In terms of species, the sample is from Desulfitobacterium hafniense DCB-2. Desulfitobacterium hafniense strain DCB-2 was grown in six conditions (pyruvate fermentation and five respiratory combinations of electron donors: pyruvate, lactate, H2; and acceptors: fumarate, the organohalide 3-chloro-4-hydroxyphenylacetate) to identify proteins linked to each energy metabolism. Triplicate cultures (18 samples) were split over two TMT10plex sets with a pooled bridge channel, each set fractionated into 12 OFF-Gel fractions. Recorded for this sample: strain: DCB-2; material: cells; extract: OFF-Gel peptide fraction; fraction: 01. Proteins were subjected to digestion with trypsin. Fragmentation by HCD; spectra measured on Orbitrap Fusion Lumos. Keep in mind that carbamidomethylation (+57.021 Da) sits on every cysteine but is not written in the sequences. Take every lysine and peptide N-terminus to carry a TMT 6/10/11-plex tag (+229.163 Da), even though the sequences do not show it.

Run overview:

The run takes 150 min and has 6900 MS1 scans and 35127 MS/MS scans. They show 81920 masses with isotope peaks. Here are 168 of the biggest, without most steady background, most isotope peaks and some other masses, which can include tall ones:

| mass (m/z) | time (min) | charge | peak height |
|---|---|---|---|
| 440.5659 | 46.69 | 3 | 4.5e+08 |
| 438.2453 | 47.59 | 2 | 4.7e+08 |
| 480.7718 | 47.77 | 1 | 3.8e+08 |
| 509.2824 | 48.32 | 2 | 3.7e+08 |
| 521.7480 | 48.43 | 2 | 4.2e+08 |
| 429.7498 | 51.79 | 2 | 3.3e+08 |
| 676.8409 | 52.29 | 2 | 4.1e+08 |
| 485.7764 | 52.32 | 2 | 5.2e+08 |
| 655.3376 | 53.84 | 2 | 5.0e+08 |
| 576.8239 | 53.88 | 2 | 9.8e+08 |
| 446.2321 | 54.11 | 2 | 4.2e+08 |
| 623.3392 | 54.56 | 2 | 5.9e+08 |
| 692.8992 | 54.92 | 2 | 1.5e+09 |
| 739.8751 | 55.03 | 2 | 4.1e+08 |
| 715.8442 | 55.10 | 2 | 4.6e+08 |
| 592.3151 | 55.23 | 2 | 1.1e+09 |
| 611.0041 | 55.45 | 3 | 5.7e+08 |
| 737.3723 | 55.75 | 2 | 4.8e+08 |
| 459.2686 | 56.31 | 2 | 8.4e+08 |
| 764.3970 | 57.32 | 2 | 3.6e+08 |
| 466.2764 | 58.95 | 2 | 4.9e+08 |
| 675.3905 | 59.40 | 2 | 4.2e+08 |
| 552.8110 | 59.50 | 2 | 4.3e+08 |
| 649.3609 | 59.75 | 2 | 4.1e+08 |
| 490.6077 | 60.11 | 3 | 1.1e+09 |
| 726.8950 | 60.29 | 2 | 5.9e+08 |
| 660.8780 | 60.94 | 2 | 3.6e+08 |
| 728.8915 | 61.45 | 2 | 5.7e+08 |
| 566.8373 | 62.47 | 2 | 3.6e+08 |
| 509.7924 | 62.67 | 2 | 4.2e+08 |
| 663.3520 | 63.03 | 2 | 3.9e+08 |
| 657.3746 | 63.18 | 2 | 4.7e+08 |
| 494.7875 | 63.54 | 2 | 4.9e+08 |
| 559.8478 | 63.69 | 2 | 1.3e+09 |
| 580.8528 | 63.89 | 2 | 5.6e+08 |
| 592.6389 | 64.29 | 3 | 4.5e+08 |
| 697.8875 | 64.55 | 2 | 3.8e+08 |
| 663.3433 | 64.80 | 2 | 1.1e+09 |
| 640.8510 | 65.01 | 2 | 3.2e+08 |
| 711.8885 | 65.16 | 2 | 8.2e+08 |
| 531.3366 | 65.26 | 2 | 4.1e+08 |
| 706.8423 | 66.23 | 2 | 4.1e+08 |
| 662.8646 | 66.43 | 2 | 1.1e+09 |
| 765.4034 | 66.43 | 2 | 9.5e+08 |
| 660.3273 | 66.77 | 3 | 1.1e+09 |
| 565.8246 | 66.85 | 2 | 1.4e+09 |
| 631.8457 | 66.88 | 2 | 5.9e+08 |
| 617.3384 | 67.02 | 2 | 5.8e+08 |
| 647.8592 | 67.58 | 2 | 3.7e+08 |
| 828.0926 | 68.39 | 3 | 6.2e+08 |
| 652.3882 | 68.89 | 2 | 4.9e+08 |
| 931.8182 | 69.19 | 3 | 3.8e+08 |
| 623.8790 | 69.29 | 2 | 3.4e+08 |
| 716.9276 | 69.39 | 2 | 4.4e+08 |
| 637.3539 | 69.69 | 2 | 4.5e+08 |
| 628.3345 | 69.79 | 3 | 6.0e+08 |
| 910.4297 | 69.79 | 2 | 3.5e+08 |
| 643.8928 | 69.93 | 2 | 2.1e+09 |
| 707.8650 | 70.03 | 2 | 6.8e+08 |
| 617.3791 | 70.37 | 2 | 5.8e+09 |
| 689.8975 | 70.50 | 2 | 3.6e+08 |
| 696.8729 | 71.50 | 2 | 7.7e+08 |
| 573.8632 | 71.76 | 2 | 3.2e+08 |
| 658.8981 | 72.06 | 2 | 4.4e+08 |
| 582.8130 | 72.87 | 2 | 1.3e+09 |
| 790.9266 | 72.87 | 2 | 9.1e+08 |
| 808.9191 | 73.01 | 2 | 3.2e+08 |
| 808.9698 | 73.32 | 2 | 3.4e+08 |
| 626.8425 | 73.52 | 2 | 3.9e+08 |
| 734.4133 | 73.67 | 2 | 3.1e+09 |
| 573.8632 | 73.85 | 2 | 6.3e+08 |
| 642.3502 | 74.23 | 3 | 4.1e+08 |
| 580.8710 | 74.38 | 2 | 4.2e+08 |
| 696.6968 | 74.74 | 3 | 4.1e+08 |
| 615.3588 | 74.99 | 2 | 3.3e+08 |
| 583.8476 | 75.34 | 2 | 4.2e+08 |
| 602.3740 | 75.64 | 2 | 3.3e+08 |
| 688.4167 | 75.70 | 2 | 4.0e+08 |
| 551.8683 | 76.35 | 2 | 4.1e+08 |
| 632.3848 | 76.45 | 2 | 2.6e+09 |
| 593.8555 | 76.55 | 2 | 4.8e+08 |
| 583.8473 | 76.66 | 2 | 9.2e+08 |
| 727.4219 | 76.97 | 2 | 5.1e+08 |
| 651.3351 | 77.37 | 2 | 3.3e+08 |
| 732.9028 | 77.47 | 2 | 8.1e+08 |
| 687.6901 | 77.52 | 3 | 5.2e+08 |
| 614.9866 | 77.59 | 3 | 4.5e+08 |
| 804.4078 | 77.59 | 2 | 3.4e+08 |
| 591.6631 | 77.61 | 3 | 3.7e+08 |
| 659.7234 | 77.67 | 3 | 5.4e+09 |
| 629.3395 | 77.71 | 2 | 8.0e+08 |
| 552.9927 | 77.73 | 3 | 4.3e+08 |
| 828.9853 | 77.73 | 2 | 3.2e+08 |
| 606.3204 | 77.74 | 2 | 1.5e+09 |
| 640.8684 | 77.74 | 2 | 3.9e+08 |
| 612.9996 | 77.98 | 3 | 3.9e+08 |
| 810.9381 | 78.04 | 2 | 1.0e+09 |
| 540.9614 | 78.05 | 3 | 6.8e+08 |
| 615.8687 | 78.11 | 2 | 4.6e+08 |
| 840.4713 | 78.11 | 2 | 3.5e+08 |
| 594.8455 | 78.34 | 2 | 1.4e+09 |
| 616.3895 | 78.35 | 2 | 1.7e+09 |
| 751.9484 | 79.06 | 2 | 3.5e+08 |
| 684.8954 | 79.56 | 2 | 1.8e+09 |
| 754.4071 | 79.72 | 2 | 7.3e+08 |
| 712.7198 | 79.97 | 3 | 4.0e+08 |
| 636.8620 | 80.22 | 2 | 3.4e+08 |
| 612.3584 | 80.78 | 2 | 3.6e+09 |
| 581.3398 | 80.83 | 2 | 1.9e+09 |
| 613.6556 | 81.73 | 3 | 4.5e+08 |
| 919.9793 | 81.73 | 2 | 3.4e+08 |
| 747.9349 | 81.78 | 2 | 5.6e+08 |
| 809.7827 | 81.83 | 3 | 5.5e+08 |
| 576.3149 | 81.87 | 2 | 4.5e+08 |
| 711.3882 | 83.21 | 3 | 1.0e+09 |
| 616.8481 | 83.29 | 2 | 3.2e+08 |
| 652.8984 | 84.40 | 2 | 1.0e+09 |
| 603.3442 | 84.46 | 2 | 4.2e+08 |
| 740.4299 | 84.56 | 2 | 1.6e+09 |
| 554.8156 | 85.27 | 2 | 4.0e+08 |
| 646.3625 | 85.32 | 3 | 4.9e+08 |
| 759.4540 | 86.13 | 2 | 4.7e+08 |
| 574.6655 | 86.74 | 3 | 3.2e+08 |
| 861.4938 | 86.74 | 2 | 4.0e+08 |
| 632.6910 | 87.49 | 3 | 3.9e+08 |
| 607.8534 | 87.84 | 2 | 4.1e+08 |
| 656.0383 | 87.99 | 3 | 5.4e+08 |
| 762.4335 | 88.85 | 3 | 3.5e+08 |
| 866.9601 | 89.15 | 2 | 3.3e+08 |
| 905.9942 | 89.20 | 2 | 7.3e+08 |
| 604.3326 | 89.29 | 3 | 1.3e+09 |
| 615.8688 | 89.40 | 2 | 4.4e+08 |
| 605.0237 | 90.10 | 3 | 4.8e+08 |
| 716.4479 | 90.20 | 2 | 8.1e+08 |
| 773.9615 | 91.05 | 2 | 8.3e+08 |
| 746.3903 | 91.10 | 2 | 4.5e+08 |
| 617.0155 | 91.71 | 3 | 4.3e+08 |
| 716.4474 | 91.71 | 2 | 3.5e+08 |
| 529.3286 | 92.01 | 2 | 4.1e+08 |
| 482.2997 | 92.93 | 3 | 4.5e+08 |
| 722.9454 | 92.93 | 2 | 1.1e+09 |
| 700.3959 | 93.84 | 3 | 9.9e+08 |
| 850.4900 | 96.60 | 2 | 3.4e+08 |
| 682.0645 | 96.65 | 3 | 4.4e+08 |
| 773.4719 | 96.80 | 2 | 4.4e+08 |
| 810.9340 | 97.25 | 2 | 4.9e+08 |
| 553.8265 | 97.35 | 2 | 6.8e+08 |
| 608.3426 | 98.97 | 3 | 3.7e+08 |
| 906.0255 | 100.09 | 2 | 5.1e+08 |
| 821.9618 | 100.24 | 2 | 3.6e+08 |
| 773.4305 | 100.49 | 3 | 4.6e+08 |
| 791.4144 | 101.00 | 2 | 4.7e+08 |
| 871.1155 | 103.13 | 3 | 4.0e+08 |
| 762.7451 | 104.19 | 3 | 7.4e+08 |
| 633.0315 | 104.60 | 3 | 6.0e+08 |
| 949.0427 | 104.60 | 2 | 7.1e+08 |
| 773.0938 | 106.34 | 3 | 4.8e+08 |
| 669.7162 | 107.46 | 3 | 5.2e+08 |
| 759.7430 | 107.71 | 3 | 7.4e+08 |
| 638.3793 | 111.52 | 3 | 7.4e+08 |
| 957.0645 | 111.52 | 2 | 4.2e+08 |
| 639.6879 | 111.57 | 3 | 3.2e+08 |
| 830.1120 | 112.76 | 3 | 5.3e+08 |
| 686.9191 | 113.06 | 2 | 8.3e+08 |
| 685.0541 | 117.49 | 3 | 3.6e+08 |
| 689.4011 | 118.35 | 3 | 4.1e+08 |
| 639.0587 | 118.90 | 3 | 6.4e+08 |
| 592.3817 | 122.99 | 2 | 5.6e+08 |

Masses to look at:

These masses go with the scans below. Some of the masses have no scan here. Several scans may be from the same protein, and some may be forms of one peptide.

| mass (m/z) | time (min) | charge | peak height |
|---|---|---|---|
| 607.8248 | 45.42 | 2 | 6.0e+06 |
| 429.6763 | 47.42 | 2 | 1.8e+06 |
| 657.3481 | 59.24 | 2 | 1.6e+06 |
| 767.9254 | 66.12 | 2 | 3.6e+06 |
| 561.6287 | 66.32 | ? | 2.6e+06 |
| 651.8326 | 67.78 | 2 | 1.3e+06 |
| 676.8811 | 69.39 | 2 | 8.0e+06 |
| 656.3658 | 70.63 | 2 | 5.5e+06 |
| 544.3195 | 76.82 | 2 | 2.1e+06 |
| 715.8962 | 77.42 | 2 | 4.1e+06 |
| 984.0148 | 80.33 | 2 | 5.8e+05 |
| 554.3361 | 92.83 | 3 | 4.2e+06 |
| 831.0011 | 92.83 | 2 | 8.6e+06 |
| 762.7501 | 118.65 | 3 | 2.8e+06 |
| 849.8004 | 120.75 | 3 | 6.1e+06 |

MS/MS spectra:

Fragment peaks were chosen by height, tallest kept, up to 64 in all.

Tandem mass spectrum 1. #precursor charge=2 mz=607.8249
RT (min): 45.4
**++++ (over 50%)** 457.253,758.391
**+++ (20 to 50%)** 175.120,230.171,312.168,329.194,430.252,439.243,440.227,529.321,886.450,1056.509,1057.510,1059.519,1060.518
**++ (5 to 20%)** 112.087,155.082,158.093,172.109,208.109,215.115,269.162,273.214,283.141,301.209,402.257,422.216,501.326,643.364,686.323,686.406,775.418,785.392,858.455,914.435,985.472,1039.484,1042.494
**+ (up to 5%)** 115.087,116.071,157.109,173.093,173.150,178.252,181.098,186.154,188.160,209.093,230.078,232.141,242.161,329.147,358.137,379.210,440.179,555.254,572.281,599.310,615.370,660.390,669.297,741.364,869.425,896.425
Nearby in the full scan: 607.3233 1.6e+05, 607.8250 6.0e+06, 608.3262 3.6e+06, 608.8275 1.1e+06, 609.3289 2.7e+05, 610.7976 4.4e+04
Best hit: AEVNDQPGR [near certain, 99%]
Protein: DUF3800 domain-containing protein (Dhaf_2004, B8FRC6)
Fragment assignments: 758.391 b5 | 457.253 y4 | 430.252 b2 | 312.168 y3-NH3 | 230.171 intact tag | 329.194 y3 | 439.243 y4-H2O | 440.227 y4-NH3 | 175.120 y1 | 886.450 b6 | 529.321 b3 | 643.364 b4 | 301.209 b1 | 785.392 y7 | 158.093 y1-NH3 | 273.214 a1 | 402.257 a2 | 914.435 y8 | 858.455 a6 | 215.115 y2-NH3 | 501.326 a3 | 155.082 internal PG | 686.323 y6 | 283.141 internal QPG | 112.087 imm. R-NH3 | 741.364 b5-NH3 | 232.141 y2 | 599.310 parent-NH3++ | 230.078 internal ND | 669.297 y6-NH3 | 869.425 b6-NH3 | 572.281 y5 | 615.370 a4 | 329.147 internal VND | 358.137 internal NDQ | 896.425 y8-H2O | 555.254 y5-NH3 | 157.109 y1-H2O

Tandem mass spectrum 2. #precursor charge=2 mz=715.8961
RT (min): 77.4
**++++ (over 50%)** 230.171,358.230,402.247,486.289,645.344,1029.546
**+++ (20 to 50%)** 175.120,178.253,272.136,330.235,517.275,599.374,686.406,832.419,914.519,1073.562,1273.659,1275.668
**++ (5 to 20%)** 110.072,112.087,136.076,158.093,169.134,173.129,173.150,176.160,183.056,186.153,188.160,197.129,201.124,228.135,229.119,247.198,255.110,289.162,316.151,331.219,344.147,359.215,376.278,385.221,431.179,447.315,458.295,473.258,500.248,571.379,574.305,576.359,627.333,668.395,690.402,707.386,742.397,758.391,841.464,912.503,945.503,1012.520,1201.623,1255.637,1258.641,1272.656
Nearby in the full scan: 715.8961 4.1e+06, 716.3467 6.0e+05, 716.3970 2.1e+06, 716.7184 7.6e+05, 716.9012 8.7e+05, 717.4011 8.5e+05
Best hit: QQISLDDLNR [near certain, 99%]
Protein: DUF3800 domain-containing protein (Dhaf_2004, B8FRC6)
Fragment assignments: 230.171 intact tag | 402.247 y3 | 486.289 b2 | 1029.546 b7 | 358.230 b1 | 175.120 y1 | 517.275 y4 | 330.235 a1 | 272.136 y2-NH3 | 599.374 b3 | 914.519 b6 | 1073.562 y9 | 686.406 b4 | 832.419 y7 | 201.124 internal IS | 158.093 y1-NH3 | 945.503 y8 | 571.379 a3 | 473.258 y8++ | 173.129 internal IS-CO | 458.295 a2 | 289.162 y2 | 229.119 internal LD | 344.147 internal LDD | 500.248 y4-NH3 | 431.179 internal SLDD | 112.087 imm. R-NH3 | 1012.520 b7-NH3 | 228.135 internal LN | 385.221 y3-NH3 | 316.151 internal SLD | 707.386 parent-NH3++ | 668.395 b4-H2O

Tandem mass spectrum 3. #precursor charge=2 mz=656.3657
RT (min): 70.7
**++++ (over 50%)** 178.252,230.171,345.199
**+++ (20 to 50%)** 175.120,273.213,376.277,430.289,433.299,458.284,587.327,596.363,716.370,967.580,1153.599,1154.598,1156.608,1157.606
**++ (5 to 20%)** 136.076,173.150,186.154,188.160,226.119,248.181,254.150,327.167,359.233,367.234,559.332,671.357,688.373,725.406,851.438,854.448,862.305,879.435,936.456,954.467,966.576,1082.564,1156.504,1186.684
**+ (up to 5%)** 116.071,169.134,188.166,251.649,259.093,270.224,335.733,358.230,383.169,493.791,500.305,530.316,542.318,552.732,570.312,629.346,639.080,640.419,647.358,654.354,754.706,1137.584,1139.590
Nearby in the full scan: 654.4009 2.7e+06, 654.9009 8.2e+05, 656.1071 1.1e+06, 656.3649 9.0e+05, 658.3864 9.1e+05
Best hit: DLEEYGK [near certain, 99%]
Protein: pPIWI-RE three-gene island domain-containing protein (Dhaf_0646, B8FVS5)
Fragment assignments: 230.171 intact tag | 345.199 b1 | 716.370 b4 | 433.299 y2 | 587.327 b3 | 458.284 b2 | 596.363 y3 | 376.277 y1 | 430.289 a2 | 136.076 imm. Y | 879.435 b5 | 725.406 y4 | 851.438 a5 | 936.456 b6 | 854.448 y5 | 688.373 a4 | 559.332 a3 | 647.358 parent-H2O++

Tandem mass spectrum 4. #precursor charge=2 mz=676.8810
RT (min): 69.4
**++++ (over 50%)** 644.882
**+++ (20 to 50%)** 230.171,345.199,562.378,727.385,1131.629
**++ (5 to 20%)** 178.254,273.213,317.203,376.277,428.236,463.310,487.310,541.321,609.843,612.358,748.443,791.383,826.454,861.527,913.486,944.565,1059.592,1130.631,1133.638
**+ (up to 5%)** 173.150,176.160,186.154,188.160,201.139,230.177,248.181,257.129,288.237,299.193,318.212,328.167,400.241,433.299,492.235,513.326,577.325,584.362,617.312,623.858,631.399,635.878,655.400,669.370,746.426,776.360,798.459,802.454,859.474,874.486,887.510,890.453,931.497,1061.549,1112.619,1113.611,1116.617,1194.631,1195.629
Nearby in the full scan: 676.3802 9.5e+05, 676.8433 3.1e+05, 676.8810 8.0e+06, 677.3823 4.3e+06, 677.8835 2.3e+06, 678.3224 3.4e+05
Best hit: DM[Oxidation]LADVSK [near certain, 99%]
Protein: Nucleotidyl transferase AbiEii/AbiGii toxin family protein (Dhaf_4654, B8FXQ0)
Fragment assignments: 644.882 parent-CH4SO++ | 727.385 b5-CH4SO | 230.171 intact tag | 345.199 b1 | 562.378 y3 | 463.310 y2 | 317.203 a1 | 748.443 y5 | 376.277 y1 | 428.236 b2-CH4SO | 944.565 y7-CH4SO | 541.321 b3-CH4SO | 826.454 b6-CH4SO | 612.358 b4-CH4SO | 861.527 y6 | 791.383 b5 | 913.486 b7-CH4SO | 492.235 b2 | 890.453 b6 | 577.325 a3

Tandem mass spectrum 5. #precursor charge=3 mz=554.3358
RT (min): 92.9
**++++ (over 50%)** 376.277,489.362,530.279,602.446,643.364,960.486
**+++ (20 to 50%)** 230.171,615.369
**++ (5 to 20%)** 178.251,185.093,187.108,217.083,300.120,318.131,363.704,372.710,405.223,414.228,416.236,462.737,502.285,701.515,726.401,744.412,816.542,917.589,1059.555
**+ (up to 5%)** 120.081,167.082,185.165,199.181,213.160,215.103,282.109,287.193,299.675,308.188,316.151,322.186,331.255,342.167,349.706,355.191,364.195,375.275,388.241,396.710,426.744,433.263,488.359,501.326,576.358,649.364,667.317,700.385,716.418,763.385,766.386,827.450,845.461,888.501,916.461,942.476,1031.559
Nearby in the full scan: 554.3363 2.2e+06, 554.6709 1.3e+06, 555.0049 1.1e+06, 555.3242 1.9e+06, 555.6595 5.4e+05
Best hit: GENITTDVLLK [near certain, 99%]
Protein: Transcriptional regulator, XRE family (Dhaf_0636, B8FV55)
Fragment assignments: 489.362 y2 | 530.279 b3 | 376.277 y1 | 960.486 b7 | 643.364 b4 | 602.446 y3 | 615.369 a4 | 230.171 intact tag | 744.412 b5 | 416.236 b2 | 300.120 internal TTD-H2O | 1059.555 b8 | 502.285 a3 | 217.083 internal TD | 726.401 b5-H2O | 701.515 y4 | 187.108 internal DV-CO | 816.542 y5 | 318.131 internal TTD | 917.589 y6 | 942.476 b7-H2O | 388.241 a2 | 316.151 internal TDV | 845.461 b6 | 287.193 b1 | 185.165 internal VL-CO | 215.103 internal DV | 716.418 a5 | 827.450 b6-H2O | 1031.559 a8 | 213.160 internal VL

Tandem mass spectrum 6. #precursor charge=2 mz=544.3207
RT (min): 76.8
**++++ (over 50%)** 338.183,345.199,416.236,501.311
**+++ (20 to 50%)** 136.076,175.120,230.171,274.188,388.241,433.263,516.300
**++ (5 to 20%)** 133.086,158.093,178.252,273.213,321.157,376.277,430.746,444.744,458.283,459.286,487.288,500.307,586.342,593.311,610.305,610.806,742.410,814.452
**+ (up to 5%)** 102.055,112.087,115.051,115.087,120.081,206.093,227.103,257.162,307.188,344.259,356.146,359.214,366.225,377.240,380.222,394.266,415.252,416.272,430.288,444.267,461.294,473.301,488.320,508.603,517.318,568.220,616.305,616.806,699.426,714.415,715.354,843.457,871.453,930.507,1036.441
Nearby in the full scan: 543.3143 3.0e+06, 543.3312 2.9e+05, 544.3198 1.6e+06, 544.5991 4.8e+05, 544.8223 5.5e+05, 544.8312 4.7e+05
Best hit: DLQLDVR [near certain, 98%]
Protein: DUF4179 domain-containing protein (Dhaf_3597, B8FQS7)
Fragment assignments: 345.199 b1 | 274.188 y2 | 230.171 intact tag | 175.120 y1 | 814.452 b5 | 458.283 b2 | 158.093 y1-NH3 | 586.342 b3 | 112.087 imm. R-NH3 | 430.288 a2 | 257.162 y2-NH3 | 699.426 b4

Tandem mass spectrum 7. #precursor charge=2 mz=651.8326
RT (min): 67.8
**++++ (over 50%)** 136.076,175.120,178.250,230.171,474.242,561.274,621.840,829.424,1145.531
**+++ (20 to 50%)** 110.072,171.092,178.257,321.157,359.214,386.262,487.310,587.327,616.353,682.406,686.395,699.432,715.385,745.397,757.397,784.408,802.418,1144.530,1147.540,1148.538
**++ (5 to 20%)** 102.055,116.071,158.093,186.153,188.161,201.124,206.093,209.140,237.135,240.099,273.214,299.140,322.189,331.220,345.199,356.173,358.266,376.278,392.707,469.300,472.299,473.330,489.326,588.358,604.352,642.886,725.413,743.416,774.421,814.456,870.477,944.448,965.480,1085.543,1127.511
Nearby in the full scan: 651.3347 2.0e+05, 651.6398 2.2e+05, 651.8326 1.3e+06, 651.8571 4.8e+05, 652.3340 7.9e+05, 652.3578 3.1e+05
Best hit: EDIQSYYR [near certain, 99%]
Protein: Transcriptional regulator, XRE family (Dhaf_2097, B8FRZ5)
Fragment assignments: 136.076 imm. Y | 230.171 intact tag | 175.120 y1 | 474.242 b2 | 829.424 y6 | 802.418 b5 | 715.385 b4 | 587.327 b3 | 359.214 b1 | 784.408 b5-H2O | 321.157 y2-NH3 | 944.448 y7 | 965.480 b6 | 158.093 y1-NH3 | 102.055 imm. E | 331.220 a1 | 774.421 a5

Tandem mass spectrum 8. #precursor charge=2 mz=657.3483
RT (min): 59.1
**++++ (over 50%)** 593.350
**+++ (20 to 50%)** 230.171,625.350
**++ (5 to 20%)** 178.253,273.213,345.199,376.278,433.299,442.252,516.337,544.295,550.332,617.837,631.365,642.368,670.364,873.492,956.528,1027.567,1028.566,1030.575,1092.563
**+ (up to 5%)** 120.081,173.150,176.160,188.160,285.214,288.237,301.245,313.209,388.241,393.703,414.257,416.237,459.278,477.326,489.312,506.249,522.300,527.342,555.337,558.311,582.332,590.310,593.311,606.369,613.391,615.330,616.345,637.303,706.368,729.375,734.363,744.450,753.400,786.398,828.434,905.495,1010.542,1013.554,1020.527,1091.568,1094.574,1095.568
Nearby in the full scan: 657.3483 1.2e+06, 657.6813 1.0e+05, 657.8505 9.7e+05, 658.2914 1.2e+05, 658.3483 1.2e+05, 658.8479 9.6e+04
Best hit: M[Oxidation]ELDM[Oxidation]GK [very likely, 90%]
Protein: Transcriptional regulator, XRE family (Dhaf_2097, B8FRZ5)
Fragment assignments: 625.350 parent-CH4SO++ | 230.171 intact tag | 516.337 y3-CH4SO | 670.364 b4-CH4SO | 433.299 y2 | 376.278 y1 | 442.252 b2-CH4SO | 873.492 y6-CH4SO | 631.365 y4-CH4SO | 744.450 y5-CH4SO | 706.368 a4 | 555.337 b3-CH4SO | 734.363 b4 | 506.249 b2

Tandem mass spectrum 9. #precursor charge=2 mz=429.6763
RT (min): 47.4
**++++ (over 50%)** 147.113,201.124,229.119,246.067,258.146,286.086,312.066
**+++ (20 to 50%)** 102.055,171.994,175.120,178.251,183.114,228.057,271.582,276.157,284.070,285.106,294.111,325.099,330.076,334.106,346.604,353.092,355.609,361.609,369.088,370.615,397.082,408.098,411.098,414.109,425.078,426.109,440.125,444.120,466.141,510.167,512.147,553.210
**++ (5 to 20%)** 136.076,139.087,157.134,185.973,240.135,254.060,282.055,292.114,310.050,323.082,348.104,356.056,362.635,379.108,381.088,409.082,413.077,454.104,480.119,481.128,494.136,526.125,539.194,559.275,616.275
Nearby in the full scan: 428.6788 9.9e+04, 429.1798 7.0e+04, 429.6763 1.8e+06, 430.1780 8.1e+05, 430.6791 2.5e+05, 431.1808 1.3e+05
Best hit: no reliable match

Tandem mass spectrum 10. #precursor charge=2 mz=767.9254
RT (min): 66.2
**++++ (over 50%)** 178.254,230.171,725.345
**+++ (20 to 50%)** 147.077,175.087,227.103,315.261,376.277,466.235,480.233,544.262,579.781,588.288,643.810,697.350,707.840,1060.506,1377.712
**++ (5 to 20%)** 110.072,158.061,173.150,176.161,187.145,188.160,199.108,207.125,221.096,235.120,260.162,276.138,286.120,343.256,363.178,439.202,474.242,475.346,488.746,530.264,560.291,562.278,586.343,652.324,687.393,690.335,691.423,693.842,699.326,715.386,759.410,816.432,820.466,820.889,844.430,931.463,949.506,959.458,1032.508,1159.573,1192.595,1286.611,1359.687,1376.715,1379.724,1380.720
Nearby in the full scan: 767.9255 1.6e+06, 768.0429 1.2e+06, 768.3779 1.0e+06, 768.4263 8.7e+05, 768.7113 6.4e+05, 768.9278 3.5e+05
Best hit: INEEESEVK [near certain, 99%]
Protein: DUF4179 domain-containing protein (Dhaf_3597, B8FQS7)
Fragment assignments: 230.171 intact tag | 588.288 y8-NH3++ | 376.277 y1 | 1060.506 b7 | 315.261 a1 | 1159.573 b8 | 343.256 b1 | 475.346 y2 | 1192.595 y8 | 715.386 b4 | 844.430 b5 | 586.343 b3 | 931.463 b6 | 691.423 y4 | 949.506 y6 | 1032.508 a7 | 687.393 a4 | 816.432 a5 | 759.410 parent-NH3++ | 820.466 y5

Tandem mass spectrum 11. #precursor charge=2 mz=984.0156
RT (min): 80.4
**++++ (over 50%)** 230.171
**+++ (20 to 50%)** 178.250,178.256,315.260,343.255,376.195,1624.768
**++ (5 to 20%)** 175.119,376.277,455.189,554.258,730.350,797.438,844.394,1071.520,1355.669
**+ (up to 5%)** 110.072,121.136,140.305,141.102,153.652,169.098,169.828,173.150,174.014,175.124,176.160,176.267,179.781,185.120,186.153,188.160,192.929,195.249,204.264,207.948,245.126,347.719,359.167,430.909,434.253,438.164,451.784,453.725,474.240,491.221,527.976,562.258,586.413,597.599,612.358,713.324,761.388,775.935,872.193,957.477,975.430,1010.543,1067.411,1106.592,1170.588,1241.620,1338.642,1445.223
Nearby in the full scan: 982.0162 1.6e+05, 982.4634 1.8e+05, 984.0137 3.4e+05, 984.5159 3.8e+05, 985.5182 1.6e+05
Best hit: IPGDNAVNLNPAADNSR [near certain, 99%]
Protein: DUF3800 domain-containing protein (Dhaf_2004, B8FRC6)
Fragment assignments: 230.171 intact tag | 315.260 a1 | 1624.768 y16 | 343.255 b1 | 376.195 y3 | 1355.669 y13 | 730.350 y7 | 175.119 y1 | 1071.520 y10 | 455.189 internal PGDNA | 554.258 internal PGDNAV | 797.438 b6 | 844.394 y8 | 713.324 y7-NH3 | 1170.588 y11 | 1010.543 b8 | 169.098 internal PA | 612.358 b4 | 359.167 y3-NH3 | 491.221 y4 | 957.477 y9 | 141.102 internal PA-CO | 1241.620 y12 | 1338.642 y13-NH3 | 245.126 y2-NH3 | 562.258 y5

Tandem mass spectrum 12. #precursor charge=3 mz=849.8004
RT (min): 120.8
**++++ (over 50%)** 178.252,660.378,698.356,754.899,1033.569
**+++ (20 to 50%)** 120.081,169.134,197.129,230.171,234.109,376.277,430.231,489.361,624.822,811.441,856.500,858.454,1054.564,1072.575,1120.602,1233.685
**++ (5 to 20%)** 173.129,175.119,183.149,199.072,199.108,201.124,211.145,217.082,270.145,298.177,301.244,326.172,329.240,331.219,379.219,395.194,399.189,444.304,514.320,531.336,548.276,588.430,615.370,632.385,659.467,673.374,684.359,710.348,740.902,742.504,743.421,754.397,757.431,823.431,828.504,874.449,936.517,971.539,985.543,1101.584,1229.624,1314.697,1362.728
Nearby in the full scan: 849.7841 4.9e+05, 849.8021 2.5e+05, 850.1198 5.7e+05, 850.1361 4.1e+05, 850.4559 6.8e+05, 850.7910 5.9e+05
Best hit: TISEPVESLEISPLLFSEATR [near certain, 99%]
Protein: Nucleotidyl transferase AbiEii/AbiGii toxin family protein (Dhaf_4654, B8FXQ0)
Fragment assignments: 660.378 b4 | 1033.569 y9 | 1120.602 y10 | 856.500 b6 | 1054.564 b8-H2O | 230.171 intact tag | 1233.685 y11 | 120.081 imm. F | 1072.575 b8 | 985.543 b7 | 298.177 internal ISP | 444.304 b2 | 823.431 y7 | 757.431 b5 | 710.348 y6 | 1362.728 y12 | 531.336 b3 | 936.517 y8 | 632.385 a4 | 326.172 internal EPV | 331.219 b1 | 1314.697 b10 | 828.504 a6 | 175.119 y1

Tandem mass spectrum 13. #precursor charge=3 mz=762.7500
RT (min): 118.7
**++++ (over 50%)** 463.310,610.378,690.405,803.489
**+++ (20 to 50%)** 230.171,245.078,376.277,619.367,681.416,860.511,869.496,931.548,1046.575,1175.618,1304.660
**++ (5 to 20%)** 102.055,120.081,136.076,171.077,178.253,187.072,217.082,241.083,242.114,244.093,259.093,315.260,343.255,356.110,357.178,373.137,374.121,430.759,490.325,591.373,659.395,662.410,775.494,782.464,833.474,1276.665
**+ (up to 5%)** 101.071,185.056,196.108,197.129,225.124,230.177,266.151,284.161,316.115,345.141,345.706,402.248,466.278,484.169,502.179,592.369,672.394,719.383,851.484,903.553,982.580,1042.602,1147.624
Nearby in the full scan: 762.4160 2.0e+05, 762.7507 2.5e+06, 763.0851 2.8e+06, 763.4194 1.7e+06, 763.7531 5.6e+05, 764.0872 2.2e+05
Best hit: LFEAIGADEELSTAFSK [near certain, 99%]
Protein: Nucleotidyl transferase AbiEii/AbiGii toxin family protein (Dhaf_4654, B8FXQ0)
Fragment assignments: 690.405 b4 | 610.378 y3 | 803.489 b5 | 463.310 y2 | 1046.575 b8 | 860.511 b6 | 619.367 b3 | 376.277 y1 | 931.548 b7 | 230.171 intact tag | 1304.660 b10 | 681.416 y4 | 245.078 internal DE | 869.496 y6 | 1175.618 b9 | 244.093 internal GAD | 782.464 y5 | 343.255 b1 | 490.325 b2 | 374.121 internal DEE | 102.055 imm. E | 775.494 a5 | 259.093 internal EE | 217.082 internal DE-CO | 357.178 internal IGAD | 120.081 imm. F | 356.110 internal DEE-H2O | 1276.665 a10 | 241.083 internal EE-H2O | 373.137 internal GADE | 662.410 a4 | 315.260 a1 | 187.072 internal AD | 591.373 a3 | 982.580 y7 | 672.394 b4-H2O | 316.115 internal ADE | 1147.624 a9 | 592.369 y3-H2O | 903.553 a7 | 851.484 y6-H2O

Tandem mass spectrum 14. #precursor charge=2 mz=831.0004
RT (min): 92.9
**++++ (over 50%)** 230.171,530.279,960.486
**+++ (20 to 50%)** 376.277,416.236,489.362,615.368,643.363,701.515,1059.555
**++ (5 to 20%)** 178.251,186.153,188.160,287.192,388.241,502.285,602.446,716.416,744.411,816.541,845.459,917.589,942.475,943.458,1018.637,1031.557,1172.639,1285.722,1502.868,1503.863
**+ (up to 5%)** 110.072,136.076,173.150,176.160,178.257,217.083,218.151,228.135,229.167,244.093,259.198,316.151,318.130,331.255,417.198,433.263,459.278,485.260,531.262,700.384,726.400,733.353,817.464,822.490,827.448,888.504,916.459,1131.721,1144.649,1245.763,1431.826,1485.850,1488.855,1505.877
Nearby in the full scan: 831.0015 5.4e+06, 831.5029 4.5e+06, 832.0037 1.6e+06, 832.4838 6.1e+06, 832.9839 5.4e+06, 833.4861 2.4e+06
Same neutral mass as scan 5, at another charge and at about the same time. Shared peaks include that scan's b7, b8, y1, y2, y3, y4, y5 and y6.
Best hit: GENITTDVLLK [near certain, 99%]
Protein: Transcriptional regulator, XRE family (Dhaf_0636, B8FV55)
Fragment assignments: 960.486 b7 | 230.171 intact tag | 530.279 b3 | 376.277 y1 | 1059.555 b8 | 615.368 a4 | 489.362 y2 | 416.236 b2 | 643.363 b4 | 701.515 y4 | 602.446 y3 | 1172.639 b9 | 388.241 a2 | 502.285 a3 | 744.411 b5 | 287.192 b1 | 1018.637 y7 | 917.589 y6 | 942.475 b7-H2O | 845.459 b6 | 816.541 y5 | 943.458 b7-NH3 | 1031.557 a8 | 1285.722 b10 | 716.416 a5 | 259.198 a1 | 726.400 b5-H2O | 318.130 internal TTD | 1131.721 y8 | 316.151 internal TDV | 417.198 internal TTDV | 1144.649 a9 | 817.464 a6 | 822.490 parent-NH3++ | 1245.763 y9 | 228.135 internal NI | 827.448 b6-H2O | 217.083 internal TD | 244.093 internal EN

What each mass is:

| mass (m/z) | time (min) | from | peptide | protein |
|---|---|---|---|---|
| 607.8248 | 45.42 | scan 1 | AEVNDQPGR | DUF3800 domain-containing protein (B8FRC6) |
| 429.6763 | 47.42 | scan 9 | no label | - |
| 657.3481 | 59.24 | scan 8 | M[Oxidation]ELDM[Oxidation]GK | Transcriptional regulator, XRE family (B8FRZ5) |
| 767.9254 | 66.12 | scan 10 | INEEESEVK | DUF4179 domain-containing protein (B8FQS7) |
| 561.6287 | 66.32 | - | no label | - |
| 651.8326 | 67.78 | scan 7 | EDIQSYYR | Transcriptional regulator, XRE family (B8FRZ5) |
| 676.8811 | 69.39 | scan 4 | DM[Oxidation]LADVSK | Nucleotidyl transferase AbiEii/AbiGii toxin family protein (B8FXQ0) |
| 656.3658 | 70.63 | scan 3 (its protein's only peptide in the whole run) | DLEEYGK | pPIWI-RE three-gene island domain-containing protein (B8FVS5) (rests on one peptide) |
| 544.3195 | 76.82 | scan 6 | DLQLDVR | DUF4179 domain-containing protein (B8FQS7) |
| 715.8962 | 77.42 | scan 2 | QQISLDDLNR | DUF3800 domain-containing protein (B8FRC6) |
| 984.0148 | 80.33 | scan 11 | IPGDNAVNLNPAADNSR | DUF3800 domain-containing protein (B8FRC6) |
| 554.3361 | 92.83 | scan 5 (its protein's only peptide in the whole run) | GENITTDVLLK | Transcriptional regulator, XRE family (B8FV55) (rests on one peptide) |
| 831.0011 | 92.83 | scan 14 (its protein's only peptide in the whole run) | GENITTDVLLK | Transcriptional regulator, XRE family (B8FV55) (rests on one peptide) |
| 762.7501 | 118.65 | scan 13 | LFEAIGADEELSTAFSK | Nucleotidyl transferase AbiEii/AbiGii toxin family protein (B8FXQ0) |
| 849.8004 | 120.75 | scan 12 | TISEPVESLEISPLLFSEATR | Nucleotidyl transferase AbiEii/AbiGii toxin family protein (B8FXQ0) |

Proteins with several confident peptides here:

- Scans 1, 2 and 11: 3 peptides of DUF3800 domain-containing protein (Dhaf_2004, B8FRC6). These scans cover residues 3-21 and 213-229 of its 382 residues.
- Scans 4, 12 and 13: 3 peptides of Nucleotidyl transferase AbiEii/AbiGii toxin family protein (Dhaf_4654, B8FXQ0). These scans cover residues 12-19, 148-168 and 268-284 of its 335 residues.
- Scans 6 and 10: 2 peptides of DUF4179 domain-containing protein (Dhaf_3597, B8FQS7). These scans cover residues 164-172 and 416-422 of its 439 residues.
- Scans 7 and 8: 2 peptides of Transcriptional regulator, XRE family (Dhaf_2097, B8FRZ5). These scans cover residues 1-7 and 132-139 of its 361 residues.